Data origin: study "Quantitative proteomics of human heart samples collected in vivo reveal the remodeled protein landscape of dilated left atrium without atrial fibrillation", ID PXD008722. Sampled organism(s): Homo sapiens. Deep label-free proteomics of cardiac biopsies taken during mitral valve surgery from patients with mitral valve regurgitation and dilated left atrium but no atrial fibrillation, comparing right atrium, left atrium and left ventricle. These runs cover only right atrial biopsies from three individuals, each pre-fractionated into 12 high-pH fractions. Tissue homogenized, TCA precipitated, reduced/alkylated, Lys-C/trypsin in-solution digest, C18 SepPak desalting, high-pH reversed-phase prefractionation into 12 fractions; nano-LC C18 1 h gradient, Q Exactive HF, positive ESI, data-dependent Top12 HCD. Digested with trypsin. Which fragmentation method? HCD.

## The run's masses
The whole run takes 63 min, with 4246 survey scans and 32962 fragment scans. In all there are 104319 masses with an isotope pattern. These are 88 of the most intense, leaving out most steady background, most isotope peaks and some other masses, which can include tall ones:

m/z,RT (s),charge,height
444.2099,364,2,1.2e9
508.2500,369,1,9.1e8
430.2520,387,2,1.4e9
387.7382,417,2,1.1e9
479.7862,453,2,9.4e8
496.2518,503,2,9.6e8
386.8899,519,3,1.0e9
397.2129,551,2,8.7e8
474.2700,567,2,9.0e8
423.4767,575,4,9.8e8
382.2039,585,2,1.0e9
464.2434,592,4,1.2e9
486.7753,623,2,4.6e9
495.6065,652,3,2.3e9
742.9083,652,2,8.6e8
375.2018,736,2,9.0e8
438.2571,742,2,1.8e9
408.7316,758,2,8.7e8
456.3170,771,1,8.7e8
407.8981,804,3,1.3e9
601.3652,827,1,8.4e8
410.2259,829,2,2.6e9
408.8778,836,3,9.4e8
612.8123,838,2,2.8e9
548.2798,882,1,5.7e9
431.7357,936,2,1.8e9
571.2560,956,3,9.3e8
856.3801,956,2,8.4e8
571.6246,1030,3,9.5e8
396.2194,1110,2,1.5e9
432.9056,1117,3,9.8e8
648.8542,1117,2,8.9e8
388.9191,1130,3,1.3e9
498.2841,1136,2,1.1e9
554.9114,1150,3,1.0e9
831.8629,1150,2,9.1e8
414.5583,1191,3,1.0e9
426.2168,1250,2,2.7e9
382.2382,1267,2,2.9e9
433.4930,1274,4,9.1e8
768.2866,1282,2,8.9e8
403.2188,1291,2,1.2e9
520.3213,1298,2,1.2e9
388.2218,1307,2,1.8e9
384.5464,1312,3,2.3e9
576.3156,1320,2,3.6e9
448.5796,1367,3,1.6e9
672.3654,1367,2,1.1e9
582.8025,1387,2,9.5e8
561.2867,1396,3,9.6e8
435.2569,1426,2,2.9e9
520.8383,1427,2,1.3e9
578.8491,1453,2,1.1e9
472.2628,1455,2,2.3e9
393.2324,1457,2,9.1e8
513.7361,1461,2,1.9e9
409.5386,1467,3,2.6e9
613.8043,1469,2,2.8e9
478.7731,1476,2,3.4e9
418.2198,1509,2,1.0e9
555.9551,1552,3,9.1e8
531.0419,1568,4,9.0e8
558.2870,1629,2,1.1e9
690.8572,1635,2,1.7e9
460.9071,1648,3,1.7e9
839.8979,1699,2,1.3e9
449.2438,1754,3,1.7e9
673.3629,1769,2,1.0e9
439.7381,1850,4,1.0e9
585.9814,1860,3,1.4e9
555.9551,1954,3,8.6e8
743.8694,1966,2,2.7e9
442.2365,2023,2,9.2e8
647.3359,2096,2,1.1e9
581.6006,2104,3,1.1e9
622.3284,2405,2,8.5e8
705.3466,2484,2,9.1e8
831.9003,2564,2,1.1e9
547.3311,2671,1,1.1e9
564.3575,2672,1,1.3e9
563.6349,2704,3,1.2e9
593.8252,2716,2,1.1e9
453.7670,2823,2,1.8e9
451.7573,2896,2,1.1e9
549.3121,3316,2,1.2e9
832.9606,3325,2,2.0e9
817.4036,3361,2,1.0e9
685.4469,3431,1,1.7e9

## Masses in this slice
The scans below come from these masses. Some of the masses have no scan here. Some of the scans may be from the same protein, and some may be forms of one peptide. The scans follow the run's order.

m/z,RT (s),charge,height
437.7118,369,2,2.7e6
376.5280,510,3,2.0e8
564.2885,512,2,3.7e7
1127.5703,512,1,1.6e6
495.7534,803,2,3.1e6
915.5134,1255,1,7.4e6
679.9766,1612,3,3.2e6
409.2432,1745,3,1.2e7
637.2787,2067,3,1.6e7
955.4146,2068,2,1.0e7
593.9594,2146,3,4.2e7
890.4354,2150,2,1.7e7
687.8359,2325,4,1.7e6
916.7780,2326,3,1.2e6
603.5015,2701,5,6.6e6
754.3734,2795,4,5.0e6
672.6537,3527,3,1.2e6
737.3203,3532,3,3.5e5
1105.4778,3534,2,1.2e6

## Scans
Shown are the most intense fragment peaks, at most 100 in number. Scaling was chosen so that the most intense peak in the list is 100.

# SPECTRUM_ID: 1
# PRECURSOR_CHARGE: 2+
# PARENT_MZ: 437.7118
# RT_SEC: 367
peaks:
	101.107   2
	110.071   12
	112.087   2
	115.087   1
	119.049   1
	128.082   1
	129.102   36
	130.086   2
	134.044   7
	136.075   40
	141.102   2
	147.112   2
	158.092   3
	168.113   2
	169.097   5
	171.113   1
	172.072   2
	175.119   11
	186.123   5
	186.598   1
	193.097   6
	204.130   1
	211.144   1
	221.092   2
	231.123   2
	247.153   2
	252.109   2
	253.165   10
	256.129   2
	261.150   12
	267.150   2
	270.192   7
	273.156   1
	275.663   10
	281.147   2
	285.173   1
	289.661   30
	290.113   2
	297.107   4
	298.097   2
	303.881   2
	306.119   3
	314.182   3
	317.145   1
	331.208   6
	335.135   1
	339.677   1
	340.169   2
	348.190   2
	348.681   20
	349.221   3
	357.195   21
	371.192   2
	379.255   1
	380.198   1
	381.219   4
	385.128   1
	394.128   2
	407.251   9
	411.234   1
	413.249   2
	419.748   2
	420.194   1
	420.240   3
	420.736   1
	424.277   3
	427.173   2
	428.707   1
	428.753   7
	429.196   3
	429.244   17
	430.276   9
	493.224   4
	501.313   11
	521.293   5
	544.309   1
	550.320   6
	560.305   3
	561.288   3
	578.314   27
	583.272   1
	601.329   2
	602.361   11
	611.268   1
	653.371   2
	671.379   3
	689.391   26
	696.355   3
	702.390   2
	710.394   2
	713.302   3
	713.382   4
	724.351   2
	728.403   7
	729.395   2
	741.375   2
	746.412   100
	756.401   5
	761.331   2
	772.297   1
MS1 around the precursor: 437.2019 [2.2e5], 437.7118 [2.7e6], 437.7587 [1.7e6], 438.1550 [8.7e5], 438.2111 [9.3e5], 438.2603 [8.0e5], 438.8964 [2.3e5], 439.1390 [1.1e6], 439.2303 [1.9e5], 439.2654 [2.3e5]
Best hit: LRHNGYD
Reliability: almost certain, 98%
Marked peaks:
- immonium H, 110.071
- immonium R-NH3, 112.087
- y1, 134.044
- immonium Y, 136.075
- b2-NH3, 253.165
- b4 2+, 261.150
- b2, 270.192
- b5-NH3 2+, 281.147
- b5 2+, 289.661
- y2, 297.107
- NGY internal, 335.135
- b6 2+, 371.192
- a3, 379.255
- b3, 407.251
- p-H2O 2+, 428.707
- p-NH3 2+, 429.196
- b4, 521.293
- a5, 550.320
- b5-H2O, 560.305
- b5-NH3, 561.288
- b5, 578.314
- a6, 713.382
- b6-NH3, 724.351
- b6, 741.375
- y6, 761.331

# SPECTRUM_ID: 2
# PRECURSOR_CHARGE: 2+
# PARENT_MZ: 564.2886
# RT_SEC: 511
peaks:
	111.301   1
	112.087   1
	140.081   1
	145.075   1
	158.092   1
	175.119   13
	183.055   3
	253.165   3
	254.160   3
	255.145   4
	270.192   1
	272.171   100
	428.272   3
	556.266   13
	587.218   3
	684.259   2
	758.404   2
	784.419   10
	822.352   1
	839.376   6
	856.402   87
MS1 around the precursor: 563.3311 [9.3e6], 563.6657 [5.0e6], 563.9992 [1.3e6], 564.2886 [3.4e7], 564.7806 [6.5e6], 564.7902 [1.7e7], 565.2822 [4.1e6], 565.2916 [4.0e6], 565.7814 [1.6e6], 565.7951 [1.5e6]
Best hit: LRHNGYDPR
Reliability: highly likely, 90%
Marked peaks:
- immonium R-NH3, 112.087
- y1-NH3, 158.092
- y1, 175.119
- b2-NH3, 253.165
- y2-H2O, 254.160
- y2-NH3, 255.145
- b2, 270.192
- y2, 272.171
- b7-NH3, 839.376
- b7, 856.402

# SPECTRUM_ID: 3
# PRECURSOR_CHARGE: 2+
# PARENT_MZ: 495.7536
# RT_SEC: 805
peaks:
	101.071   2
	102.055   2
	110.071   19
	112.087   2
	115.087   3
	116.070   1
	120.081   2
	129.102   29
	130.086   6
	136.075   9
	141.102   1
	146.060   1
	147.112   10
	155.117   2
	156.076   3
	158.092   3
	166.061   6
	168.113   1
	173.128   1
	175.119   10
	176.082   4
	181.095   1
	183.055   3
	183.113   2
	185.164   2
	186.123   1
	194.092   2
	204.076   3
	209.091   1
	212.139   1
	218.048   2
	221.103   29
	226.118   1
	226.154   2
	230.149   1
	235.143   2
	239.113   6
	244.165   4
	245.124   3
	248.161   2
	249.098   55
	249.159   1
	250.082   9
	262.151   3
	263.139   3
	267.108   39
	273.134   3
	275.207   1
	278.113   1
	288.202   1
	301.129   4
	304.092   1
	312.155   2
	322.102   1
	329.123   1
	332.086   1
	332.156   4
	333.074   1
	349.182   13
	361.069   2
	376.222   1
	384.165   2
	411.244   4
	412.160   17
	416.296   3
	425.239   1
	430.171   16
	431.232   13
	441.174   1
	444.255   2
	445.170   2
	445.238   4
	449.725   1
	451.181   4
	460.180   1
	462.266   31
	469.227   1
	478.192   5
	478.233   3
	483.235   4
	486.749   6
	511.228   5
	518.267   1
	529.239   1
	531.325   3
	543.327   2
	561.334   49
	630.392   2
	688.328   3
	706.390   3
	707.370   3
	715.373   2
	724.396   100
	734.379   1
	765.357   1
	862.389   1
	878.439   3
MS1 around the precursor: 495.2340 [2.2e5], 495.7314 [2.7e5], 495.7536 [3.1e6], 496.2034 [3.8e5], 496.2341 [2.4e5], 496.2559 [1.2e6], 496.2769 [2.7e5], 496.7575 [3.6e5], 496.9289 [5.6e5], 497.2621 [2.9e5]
Best hit: EHYVLSSR
Reliability: almost certain, 99%
Marked peaks:
- a1, 102.055
- immonium H, 110.071
- immonium R-NH3, 112.087
- immonium Y, 136.075
- y1-NH3, 158.092
- y1, 175.119
- YV-CO internal, 235.143
- a2, 239.113
- y2-NH3, 245.124
- b2-H2O, 249.098
- y2, 262.151
- YV internal, 263.139
- b2, 267.108
- HY-CO internal, 273.134
- HY internal, 301.129
- y3-NH3, 332.156
- y3, 349.182
- YVL internal, 376.222
- b3-H2O, 412.160
- b3, 430.171
- y7 2+, 431.232
- y4-H2O, 444.255
- y4-NH3, 445.238
- y4, 462.266
- p-H2O 2+, 486.749
- b4-H2O, 511.228
- b4, 529.239
- y5-H2O, 543.327
- y5, 561.334
- y6-H2O, 706.390
- y6-NH3, 707.370
- y6, 724.396

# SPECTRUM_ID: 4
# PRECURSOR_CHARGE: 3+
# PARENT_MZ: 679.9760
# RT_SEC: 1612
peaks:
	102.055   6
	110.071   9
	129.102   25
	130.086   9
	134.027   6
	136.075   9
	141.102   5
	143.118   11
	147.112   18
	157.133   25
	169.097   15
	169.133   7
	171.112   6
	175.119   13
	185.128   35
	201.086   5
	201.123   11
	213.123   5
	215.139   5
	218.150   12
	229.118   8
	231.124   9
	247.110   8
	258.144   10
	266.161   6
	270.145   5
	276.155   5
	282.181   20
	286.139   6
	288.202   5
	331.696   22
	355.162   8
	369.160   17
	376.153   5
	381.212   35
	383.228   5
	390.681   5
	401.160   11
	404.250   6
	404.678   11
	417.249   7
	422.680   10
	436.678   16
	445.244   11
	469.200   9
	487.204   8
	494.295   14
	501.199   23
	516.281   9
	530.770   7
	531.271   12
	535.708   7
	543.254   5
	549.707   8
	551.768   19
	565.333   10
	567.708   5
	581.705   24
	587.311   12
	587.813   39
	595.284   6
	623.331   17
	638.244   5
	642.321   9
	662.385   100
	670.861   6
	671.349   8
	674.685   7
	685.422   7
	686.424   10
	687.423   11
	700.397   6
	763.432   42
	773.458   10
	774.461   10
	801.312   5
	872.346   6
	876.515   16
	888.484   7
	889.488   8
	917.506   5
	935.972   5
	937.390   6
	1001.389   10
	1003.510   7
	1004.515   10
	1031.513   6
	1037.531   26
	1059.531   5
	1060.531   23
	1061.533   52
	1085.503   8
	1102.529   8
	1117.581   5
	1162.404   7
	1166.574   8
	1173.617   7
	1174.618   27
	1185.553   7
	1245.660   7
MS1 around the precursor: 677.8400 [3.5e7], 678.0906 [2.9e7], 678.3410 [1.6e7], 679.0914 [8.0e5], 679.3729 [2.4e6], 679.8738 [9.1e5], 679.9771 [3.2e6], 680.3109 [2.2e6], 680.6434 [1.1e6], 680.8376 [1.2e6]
Best hit: no peptide assigned

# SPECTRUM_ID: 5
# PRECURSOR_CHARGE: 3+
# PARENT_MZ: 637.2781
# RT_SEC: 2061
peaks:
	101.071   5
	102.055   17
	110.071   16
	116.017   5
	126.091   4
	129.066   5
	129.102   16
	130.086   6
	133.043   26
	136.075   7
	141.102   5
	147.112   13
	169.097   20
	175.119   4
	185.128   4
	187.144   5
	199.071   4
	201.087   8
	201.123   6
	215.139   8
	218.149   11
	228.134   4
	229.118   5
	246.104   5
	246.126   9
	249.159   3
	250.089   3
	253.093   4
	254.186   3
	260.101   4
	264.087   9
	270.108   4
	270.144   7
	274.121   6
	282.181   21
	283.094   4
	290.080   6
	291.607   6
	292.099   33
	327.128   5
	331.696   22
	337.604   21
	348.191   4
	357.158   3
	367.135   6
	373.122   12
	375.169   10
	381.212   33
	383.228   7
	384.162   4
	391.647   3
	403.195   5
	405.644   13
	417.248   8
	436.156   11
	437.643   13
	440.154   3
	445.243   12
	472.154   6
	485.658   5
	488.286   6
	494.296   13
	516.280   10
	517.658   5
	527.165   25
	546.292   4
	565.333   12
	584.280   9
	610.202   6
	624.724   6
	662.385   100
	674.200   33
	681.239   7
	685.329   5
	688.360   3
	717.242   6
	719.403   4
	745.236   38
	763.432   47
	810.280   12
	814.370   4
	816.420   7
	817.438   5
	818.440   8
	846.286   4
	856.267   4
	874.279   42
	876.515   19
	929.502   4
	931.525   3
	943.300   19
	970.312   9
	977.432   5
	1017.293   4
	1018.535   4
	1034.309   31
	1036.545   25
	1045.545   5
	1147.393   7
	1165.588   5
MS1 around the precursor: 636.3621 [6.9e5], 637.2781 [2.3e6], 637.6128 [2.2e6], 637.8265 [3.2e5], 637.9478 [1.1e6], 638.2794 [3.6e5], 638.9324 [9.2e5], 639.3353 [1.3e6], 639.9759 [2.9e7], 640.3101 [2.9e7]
Best hit: HN(+0.98)NC(+57.02)M(+15.99)AEC(+57.02)LTPAIYAK
Reliability: highly likely, 95%
Marked peaks:
- immonium E, 102.055
- immonium H, 110.071
- y1-H2O, 129.102
- y1-NH3, 130.086
- immonium C(cam), 133.043
- immonium Y, 136.075
- PA-CO internal, 141.102
- y1, 147.112
- PA internal, 169.097
- AI internal, 185.128
- LT-CO internal, 187.144
- AE internal, 201.087
- y2-NH3, 201.123
- LT internal, 215.139
- y2, 218.149
- C(+57.02)L-CO internal, 246.126
- b2, 253.093
- b4 2+, 264.087
- TPA internal, 270.144
- C(+57.02)L internal, 274.121
- PAI internal, 282.181
- EC(+57.02) internal, 290.080
- y6 2+, 331.696
- b5 2+, 337.604
- AIY internal, 348.191
- C(+57.02)LT-H2O internal, 357.158
- b3, 367.135
- b6 2+, 373.122
- C(+57.02)LT internal, 375.169
- y3, 381.212
- LTPA internal, 383.228
- b7 2+, 437.643
- PAIY internal, 445.243
- y4, 494.296
- PAIYA internal, 516.280
- b8 2+, 517.658
- b4, 527.165
- y5, 565.333
- b5-CH4SO, 610.202
- b10 2+, 624.724
- y6, 662.385
- b5, 674.200
- b6-CH4SO, 681.239
- a6, 717.242
- b6, 745.236
- y7, 763.432
- b7-CH4SO, 810.280
- a7, 846.286
- b7-H2O, 856.267
- b7, 874.279
- y8, 876.515
- b8-CH4SO, 970.312
- y9-H2O, 1018.535
- b8, 1034.309
- y9, 1036.545
- b9, 1147.393
- y10, 1165.588

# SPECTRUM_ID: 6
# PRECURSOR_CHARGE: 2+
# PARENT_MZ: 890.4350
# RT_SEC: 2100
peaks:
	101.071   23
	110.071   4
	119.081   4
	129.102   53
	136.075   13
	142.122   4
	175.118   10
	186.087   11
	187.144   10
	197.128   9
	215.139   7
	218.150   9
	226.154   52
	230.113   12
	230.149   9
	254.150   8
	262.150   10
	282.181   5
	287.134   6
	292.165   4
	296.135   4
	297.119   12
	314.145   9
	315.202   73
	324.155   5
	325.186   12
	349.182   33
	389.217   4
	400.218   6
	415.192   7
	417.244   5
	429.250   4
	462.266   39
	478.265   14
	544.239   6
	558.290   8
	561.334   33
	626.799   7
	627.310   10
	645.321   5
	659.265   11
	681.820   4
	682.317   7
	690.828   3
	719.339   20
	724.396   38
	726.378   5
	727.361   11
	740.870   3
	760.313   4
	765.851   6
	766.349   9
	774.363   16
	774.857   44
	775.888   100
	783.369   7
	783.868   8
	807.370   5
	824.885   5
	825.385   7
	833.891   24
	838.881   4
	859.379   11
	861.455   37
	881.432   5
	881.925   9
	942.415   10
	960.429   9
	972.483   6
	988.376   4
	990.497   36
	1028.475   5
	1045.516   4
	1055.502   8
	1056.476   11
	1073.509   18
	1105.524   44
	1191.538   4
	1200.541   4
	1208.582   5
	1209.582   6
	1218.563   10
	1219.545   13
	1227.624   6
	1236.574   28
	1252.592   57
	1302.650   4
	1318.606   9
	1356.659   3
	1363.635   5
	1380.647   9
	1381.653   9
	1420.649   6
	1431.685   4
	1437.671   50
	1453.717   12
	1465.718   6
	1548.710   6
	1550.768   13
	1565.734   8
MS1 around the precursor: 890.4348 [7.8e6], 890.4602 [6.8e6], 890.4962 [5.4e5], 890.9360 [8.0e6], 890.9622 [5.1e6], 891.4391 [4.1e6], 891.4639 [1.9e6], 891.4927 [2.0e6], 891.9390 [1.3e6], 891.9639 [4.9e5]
Compared with scan 3, the neutral mass is about 789.36 Da heavier. Recurring here: that scan's y1, y2, y3, y4, y5 and y6. Shifted by that mass: scan 3's b2 to 1056.476 (b9 here), b3 to 1219.545 (b10 here), b4 to 1318.606 (b11 here).
Best hit: ITQGQFDEHYVLSSR
Reliability: almost certain, 99%
Marked peaks:
- immonium Q, 101.071
- immonium H, 110.071
- immonium Y, 136.075
- y1, 175.118
- QG internal, 186.087
- a2, 187.144
- b2-H2O, 197.128
- b2, 215.139
- TQ internal, 230.113
- y2, 262.150
- TQG internal, 287.134
- QGQ internal, 314.145
- a3, 315.202
- b3-H2O, 325.186
- y3, 349.182
- b4, 400.218
- TQGQ internal, 415.192
- y4, 462.266
- y5, 561.334
- y10 2+, 626.799
- y11-H2O 2+, 681.820
- y11-NH3 2+, 682.317
- y11 2+, 690.828
- y12 2+, 719.339
- y6, 724.396
- y13-H2O 2+, 774.363
- y13-NH3 2+, 774.857
- y13 2+, 783.369
- y13 2+ M+1, 783.868
- y14-H2O 2+, 824.885
- y14-NH3 2+, 825.385
- y14 2+, 833.891
- y7, 861.455
- p-H2O 2+, 881.432
- p-NH3 2+, 881.925
- y8-H2O, 972.483
- y8, 990.497
- a9, 1028.475
- b9, 1056.476
- y9, 1105.524
- a10, 1191.538
- b10, 1219.545
- y10, 1252.592
- b11, 1318.606
- y11-NH3, 1363.635
- y11, 1380.647
- y11 M+1, 1381.653
- y12-NH3, 1420.649
- b12, 1431.685
- y12, 1437.671
- y13-NH3, 1548.710
- y13, 1565.734
Further peaks fit a co-eluting peptide: TKPPEGYDTVTLYPKA, 2+, precursor 890.46. Ions: y2 218.150, b2 230.149, y4 478.265, y11 1227.624, b12 1302.650, y12 1356.659, y13 1453.717, b13 1465.718, y14 1550.768

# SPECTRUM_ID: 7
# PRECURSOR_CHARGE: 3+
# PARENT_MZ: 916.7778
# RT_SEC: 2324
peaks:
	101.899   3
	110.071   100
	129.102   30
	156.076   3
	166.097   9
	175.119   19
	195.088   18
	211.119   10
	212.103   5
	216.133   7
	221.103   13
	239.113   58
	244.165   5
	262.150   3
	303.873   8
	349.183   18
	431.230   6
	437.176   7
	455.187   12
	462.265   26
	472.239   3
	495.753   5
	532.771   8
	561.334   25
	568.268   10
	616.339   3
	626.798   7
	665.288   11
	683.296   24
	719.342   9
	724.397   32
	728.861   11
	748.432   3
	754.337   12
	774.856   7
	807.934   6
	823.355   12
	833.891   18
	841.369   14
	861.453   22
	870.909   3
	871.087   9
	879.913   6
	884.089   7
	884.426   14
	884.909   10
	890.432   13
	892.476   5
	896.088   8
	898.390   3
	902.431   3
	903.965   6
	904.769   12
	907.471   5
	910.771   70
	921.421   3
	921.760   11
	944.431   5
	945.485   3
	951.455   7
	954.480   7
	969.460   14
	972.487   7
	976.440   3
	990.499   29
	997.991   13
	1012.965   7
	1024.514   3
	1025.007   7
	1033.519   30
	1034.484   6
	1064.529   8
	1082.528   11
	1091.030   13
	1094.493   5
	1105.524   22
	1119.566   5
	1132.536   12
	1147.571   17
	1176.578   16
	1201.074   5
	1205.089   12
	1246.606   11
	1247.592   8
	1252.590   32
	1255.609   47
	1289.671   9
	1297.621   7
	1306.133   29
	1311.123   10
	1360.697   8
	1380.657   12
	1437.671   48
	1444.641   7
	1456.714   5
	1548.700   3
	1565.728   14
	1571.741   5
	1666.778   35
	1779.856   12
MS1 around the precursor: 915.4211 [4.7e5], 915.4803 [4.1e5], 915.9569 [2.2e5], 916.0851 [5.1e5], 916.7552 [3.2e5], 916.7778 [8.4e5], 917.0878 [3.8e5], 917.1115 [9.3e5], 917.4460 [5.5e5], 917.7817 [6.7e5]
Relative to scan 6, the neutral mass is about 968.46 Da heavier. The peaks in common include that scan's y9, y10, y10 2+, y11, y12, y12 2+, y13 and y14 2+.
Best hit: HTTDLDASKITQGQFDEHYVLSSR
Reliability: almost certain, 99%
Marked peaks:
- immonium H, 110.071
- y1, 175.119
- a2, 211.119
- SK internal, 216.133
- b2-H2O, 221.103
- b2, 239.113
- y2, 262.150
- y3, 349.183
- y7 2+, 431.230
- b4-H2O, 437.176
- b4, 455.187
- y4, 462.265
- y8 2+, 495.753
- b10-H2O 2+, 532.771
- y5, 561.334
- b5, 568.268
- y10 2+, 626.798
- b6-H2O, 665.288
- b6, 683.296
- y12 2+, 719.342
- y6, 724.397
- b7, 754.337
- y13-NH3 2+, 774.856
- b8-H2O, 823.355
- y14 2+, 833.891
- b8, 841.369
- y7, 861.453
- b16-H2O 2+, 870.909
- y23 3+, 871.087
- b16 2+, 879.913
- y15 2+, 890.432
- p-H2O 3+, 910.771
- b17 2+, 944.431
- y16-H2O 2+, 945.485
- b9-H2O, 951.455
- y16 2+, 954.480
- b9, 969.460
- y8-H2O, 972.487
- y8, 990.499
- y17 2+, 997.991
- b18 2+, 1012.965
- y18-H2O 2+, 1024.514
- y18-NH3 2+, 1025.007
- y18 2+, 1033.519
- b10-H2O, 1064.529
- y19 2+, 1091.030
- b19 2+, 1094.493
- y9, 1105.524
- y20 2+, 1147.571
- y21 2+, 1205.089
- y22-H2O 2+, 1246.606
- y10, 1252.590
- y22 2+, 1255.609
- y23-NH3 2+, 1297.621
- y23 2+, 1306.133
- y11, 1380.657
- y12, 1437.671
- y13-NH3, 1548.700
- y13, 1565.728
- y14, 1666.778
- y15, 1779.856

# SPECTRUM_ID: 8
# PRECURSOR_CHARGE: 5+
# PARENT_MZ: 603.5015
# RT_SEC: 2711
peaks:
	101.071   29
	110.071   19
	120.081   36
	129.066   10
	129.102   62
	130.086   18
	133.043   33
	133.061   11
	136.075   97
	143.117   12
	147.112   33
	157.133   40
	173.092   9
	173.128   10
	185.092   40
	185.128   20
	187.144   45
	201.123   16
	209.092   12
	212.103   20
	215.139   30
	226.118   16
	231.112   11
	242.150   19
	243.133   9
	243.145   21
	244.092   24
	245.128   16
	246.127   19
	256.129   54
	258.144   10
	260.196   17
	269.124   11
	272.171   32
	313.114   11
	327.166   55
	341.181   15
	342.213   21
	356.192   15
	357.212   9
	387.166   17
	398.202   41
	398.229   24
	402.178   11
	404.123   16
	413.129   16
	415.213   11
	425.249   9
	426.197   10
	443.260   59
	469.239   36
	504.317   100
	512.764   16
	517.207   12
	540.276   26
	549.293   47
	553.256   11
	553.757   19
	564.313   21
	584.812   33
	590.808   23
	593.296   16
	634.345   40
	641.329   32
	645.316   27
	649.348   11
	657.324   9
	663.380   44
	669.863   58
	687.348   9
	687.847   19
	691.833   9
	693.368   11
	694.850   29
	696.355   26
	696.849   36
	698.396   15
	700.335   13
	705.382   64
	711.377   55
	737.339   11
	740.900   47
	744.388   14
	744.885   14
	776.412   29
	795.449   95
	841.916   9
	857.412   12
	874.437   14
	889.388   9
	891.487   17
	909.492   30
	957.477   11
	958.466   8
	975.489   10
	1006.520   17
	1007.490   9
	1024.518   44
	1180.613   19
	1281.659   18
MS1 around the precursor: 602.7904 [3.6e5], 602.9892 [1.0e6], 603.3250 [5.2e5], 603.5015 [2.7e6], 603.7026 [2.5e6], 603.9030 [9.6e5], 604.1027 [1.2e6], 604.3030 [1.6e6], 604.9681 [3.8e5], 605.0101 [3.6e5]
Best hit: NKVTPNGYTLDQC(+57.02)IQTGVDNPGHPFIK
Reliability: almost certain, 99%
Marked peaks:
- immonium Q, 101.071
- immonium H, 110.071
- immonium F, 120.081
- y1-H2O, 129.102
- y1-NH3, 130.086
- immonium C(cam), 133.043
- immonium Y, 136.075
- y1, 147.112
- VT-CO internal, 173.128
- TL-CO internal, 187.144
- VT internal, 201.123
- PN internal, 212.103
- TL internal, 215.139
- b2-NH3, 226.118
- IQ internal, 242.150
- b2, 243.145
- DQ internal, 244.092
- PF internal, 245.128
- TGV internal, 258.144
- y2, 260.196
- PNG internal, 269.124
- b3, 342.213
- b7 2+, 356.192
- y7 2+, 398.229
- QC(+57.02)I internal, 402.178
- DQC(+57.02) internal, 404.123
- b4-H2O, 425.249
- VDNP internal, 426.197
- b4, 443.260
- y4, 504.317
- y9 2+, 512.764
- LDQC(+57.02) internal, 517.207
- y11 2+, 590.808
- b11-H2O 2+, 593.296
- y12 2+, 641.329
- PGHPFI internal, 649.348
- b12-H2O 2+, 657.324
- b7-H2O, 693.368
- y13-H2O 2+, 696.355
- y13-NH3 2+, 696.849
- y6, 698.396
- b7, 711.377
- b13-H2O 2+, 737.339
- y7, 795.449
- y15 2+, 841.916
- b8-NH3, 857.412
- b8, 874.437
- y8, 909.492
- b9-H2O, 957.477
- b9-NH3, 958.466
- b9, 975.489
- y9-NH3, 1007.490
- y9, 1024.518
- y11, 1180.613
- y12, 1281.659

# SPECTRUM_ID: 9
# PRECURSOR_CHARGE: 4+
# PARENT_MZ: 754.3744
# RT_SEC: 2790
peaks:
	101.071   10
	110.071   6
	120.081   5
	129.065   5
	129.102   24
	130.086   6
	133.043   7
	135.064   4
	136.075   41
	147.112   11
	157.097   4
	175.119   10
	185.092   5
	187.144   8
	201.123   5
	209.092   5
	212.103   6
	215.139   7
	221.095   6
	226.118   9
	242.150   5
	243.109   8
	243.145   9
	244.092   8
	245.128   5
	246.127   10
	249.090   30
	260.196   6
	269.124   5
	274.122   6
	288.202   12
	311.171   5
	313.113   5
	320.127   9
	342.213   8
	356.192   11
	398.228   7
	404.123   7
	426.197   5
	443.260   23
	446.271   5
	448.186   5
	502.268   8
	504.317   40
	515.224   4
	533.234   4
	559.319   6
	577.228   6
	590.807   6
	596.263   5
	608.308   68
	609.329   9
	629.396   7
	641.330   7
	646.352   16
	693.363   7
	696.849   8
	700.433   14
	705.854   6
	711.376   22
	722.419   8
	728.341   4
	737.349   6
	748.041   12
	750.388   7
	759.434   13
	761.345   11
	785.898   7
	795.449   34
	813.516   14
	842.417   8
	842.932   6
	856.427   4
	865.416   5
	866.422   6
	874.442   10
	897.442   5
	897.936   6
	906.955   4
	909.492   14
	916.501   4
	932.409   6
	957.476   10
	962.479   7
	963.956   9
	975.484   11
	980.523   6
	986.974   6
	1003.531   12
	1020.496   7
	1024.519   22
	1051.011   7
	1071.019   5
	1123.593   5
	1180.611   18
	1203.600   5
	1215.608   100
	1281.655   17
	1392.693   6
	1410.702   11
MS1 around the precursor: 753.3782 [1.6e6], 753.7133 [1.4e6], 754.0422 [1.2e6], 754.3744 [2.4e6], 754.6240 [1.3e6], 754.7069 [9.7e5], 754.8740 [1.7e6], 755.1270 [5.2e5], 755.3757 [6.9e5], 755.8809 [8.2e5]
Compared with scan 8, this peptide measures about 1.00 Da heavier. The peaks in common include scan 8's y7, y7 2+, y8, y9, y11, y11 2+, y12 and y12 2+. Moved by the same mass, divided by the ion's charge: scan 8's y15 2+ to 842.417.
Best hit: NKVTPNGYTLDQC(+57.02)IQ(+0.98)TGVDNPGHPFIK
Reliability: almost certain, 98%
Marked peaks:
- immonium Q, 101.071
- immonium H, 110.071
- immonium F, 120.081
- y1-H2O, 129.102
- y1-NH3, 130.086
- immonium C(cam), 133.043
- immonium Y, 136.075
- y1, 147.112
- GV internal, 157.097
- TL-CO internal, 187.144
- VT internal, 201.123
- PN internal, 212.103
- TL internal, 215.139
- b2-NH3, 226.118
- b2, 243.145
- DQ internal, 244.092
- PF internal, 245.128
- C(+57.02)I-CO internal, 246.127
- y2, 260.196
- PNG internal, 269.124
- C(+57.02)I internal, 274.122
- b3, 342.213
- b7 2+, 356.192
- y7 2+, 398.228
- DQC(+57.02) internal, 404.123
- VDNP internal, 426.197
- b4, 443.260
- y4, 504.317
- PNGYT internal, 533.234
- y11 2+, 590.807
- y12 2+, 641.330
- b7-H2O, 693.363
- y13-H2O 2+, 696.849
- y13 2+, 705.854
- b7, 711.376
- b13-H2O 2+, 737.349
- y7, 795.449
- y15 2+, 842.417
- b8-H2O, 856.427
- b8, 874.442
- y16-H2O 2+, 897.442
- y16-H2O 2+ M+1, 897.936
- y8, 909.492
- b9-H2O, 957.476
- y17 2+, 963.956
- b9, 975.484
- b18-H2O 2+, 986.974
- y18 2+, 1020.496
- y9, 1024.519
- y19 2+, 1071.019
- y10, 1123.593
- y11, 1180.611
- b11, 1203.600
- y12, 1281.655
- y13-H2O, 1392.693
- y13, 1410.702

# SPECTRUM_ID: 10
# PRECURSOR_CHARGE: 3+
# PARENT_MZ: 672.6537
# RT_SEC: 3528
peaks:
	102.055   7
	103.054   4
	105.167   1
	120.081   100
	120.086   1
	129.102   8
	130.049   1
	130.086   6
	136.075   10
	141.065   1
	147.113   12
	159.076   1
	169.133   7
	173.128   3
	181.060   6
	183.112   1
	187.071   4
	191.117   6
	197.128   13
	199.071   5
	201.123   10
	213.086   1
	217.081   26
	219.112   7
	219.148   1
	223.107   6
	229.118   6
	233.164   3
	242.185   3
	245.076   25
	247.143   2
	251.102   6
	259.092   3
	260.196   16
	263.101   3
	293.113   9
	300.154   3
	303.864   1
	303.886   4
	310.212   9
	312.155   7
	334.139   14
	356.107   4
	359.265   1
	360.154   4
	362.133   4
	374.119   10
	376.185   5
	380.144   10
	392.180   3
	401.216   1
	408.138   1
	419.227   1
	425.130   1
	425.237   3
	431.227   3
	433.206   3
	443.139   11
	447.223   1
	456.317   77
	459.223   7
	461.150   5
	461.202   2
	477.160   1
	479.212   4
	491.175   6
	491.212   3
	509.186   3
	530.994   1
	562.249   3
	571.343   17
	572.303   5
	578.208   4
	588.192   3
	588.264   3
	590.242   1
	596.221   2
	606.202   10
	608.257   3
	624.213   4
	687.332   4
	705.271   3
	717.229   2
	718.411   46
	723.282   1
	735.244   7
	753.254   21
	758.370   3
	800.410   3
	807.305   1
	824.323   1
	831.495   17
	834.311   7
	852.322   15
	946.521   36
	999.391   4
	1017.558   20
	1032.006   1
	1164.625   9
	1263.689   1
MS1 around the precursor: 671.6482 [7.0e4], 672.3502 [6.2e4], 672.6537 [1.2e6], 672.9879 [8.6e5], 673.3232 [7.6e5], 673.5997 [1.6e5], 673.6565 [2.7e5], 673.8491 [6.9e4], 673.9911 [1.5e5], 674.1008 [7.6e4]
Best hit: DEESYEVFADLFDPVIK
Reliability: almost certain, 99%
Marked peaks:
- immonium E, 102.055
- immonium F, 120.081
- y1-H2O, 129.102
- y1-NH3, 130.086
- immonium Y, 136.075
- y1, 147.113
- AD-CO internal, 159.076
- PV-CO internal, 169.133
- AD internal, 187.071
- FA-CO internal, 191.117
- PV internal, 197.128
- EV-CO internal, 201.123
- DP internal, 213.086
- a2, 217.081
- FA internal, 219.112
- VF-CO internal, 219.148
- SY-CO internal, 223.107
- EV internal, 229.118
- y2-H2O, 242.185
- b2, 245.076
- VF internal, 247.143
- SY internal, 251.102
- EE internal, 259.092
- y2, 260.196
- FD internal, 263.101
- YE internal, 293.113
- ADL internal, 300.154
- PVI internal, 310.212
- DPV internal, 312.155
- FAD internal, 334.139
- b3-H2O, 356.107
- y3, 359.265
- FDP internal, 360.154
- ESY-H2O internal, 362.133
- b3, 374.119
- EVF internal, 376.185
- ESY internal, 380.144
- YEV internal, 392.180
- DPVI internal, 425.237
- VFAD internal, 433.206
- b4-H2O, 443.139
- EVFA internal, 447.223
- y4, 456.317
- FDPV internal, 459.223
- b4, 461.150
- SYEV internal, 479.212
- DLFD internal, 491.212
- EESY internal, 509.186
- y5, 571.343
- a5, 596.221
- b5-H2O, 606.202
- b5, 624.213
- y6, 718.411
- b6-H2O, 735.244
- b6, 753.254
- a7, 824.323
- y7, 831.495
- b7-H2O, 834.311
- b7, 852.322
- y8, 946.521
- b8, 999.391
- y9, 1017.558
- y10, 1164.625
- y11, 1263.689

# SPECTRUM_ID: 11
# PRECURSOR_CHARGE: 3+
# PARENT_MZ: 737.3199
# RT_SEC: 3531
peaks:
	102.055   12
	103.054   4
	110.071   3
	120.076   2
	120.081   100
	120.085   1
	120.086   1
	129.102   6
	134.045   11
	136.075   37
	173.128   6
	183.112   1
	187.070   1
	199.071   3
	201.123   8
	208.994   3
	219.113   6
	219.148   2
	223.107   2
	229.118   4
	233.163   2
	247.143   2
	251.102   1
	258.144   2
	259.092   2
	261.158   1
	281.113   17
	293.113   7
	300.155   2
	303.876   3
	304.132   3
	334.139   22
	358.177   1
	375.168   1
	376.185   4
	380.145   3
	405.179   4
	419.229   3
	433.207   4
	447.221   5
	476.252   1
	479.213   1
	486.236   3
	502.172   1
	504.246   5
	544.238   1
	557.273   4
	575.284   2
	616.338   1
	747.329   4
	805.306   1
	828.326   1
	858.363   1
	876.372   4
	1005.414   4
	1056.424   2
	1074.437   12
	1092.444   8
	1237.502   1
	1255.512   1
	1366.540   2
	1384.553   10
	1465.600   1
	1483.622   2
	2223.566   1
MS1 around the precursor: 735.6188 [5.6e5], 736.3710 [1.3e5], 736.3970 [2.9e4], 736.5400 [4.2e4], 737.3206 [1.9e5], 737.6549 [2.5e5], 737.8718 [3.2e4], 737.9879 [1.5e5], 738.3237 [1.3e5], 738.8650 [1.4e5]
Best hit: TVGM(+15.99)VAGDEESYEVFADLFD
Reliability: almost certain, 99%
Marked peaks:
- immonium E, 102.055
- immonium F, 120.081
- y1, 134.045
- immonium Y, 136.075
- a2, 173.128
- b2-H2O, 183.112
- AD internal, 187.070
- b2, 201.123
- FA internal, 219.113
- VF-CO internal, 219.148
- SY-CO internal, 223.107
- EV internal, 229.118
- LF-CO internal, 233.163
- VF internal, 247.143
- SY internal, 251.102
- b3, 258.144
- EE internal, 259.092
- LF internal, 261.158
- y2, 281.113
- YE internal, 293.113
- ADL internal, 300.155
- VGM(+15.99) internal, 304.132
- FAD internal, 334.139
- GM(+15.99)VA internal, 375.168
- y3-H2O, 376.185
- ESY internal, 380.145
- b4, 405.179
- VFAD internal, 433.207
- EVFA internal, 447.221
- a5, 476.252
- SYEV internal, 479.213
- b5-H2O, 486.236
- b5, 504.246
- b6-H2O, 557.273
- b6, 575.284
- b8, 747.329
- b9-H2O, 858.363
- b9, 876.372
- b10, 1005.414
- b11-H2O, 1074.437
- b11, 1092.444
- b12-H2O, 1237.502
- b12, 1255.512
- b13-H2O, 1366.540
- b13, 1384.553
- b14-H2O, 1465.600
- b14, 1483.622

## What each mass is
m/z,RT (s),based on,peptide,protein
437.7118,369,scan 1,LRHNGYD,CKMT2
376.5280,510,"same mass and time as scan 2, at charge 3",LRHNGYDPR,CKMT2
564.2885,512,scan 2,LRHNGYDPR,CKMT2
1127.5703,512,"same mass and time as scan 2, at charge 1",LRHNGYDPR,CKMT2
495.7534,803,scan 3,EHYVLSSR,CKMT2
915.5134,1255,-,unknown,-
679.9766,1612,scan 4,unknown,-
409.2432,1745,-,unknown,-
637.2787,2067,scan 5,HN(+0.98)NC(+57.02)M(+15.99)AEC(+57.02)LTPAIYAK,CKMT2
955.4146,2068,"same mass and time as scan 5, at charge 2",HN(+0.98)NC(+57.02)M(+15.99)AEC(+57.02)LTPAIYAK,CKMT2
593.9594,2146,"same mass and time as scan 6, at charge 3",ITQGQFDEHYVLSSR,CKMT2
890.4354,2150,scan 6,ITQGQFDEHYVLSSR,CKMT2
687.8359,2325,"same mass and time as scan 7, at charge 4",HTTDLDASKITQGQFDEHYVLSSR,CKMT2
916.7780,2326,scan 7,HTTDLDASKITQGQFDEHYVLSSR,CKMT2
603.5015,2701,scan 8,NKVTPNGYTLDQC(+57.02)IQTGVDNPGHPFIK,CKMT2
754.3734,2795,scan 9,NKVTPNGYTLDQC(+57.02)IQ(+0.98)TGVDNPGHPFIK,CKMT2
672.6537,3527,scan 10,DEESYEVFADLFDPVIK,CKMT2
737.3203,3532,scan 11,TVGM(+15.99)VAGDEESYEVFADLFD,CKMT2
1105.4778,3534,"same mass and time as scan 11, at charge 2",TVGM(+15.99)VAGDEESYEVFADLFD,CKMT2

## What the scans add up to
- Scans 1, 2, 3, 5, 6, 7, 8, 9, 10 and 11: 9 peptides of Creatine kinase S-type, mitochondrial (CKMT2, P17540). These scans cover residues 60-75, 78-137 and 141-164 of its 419 residues.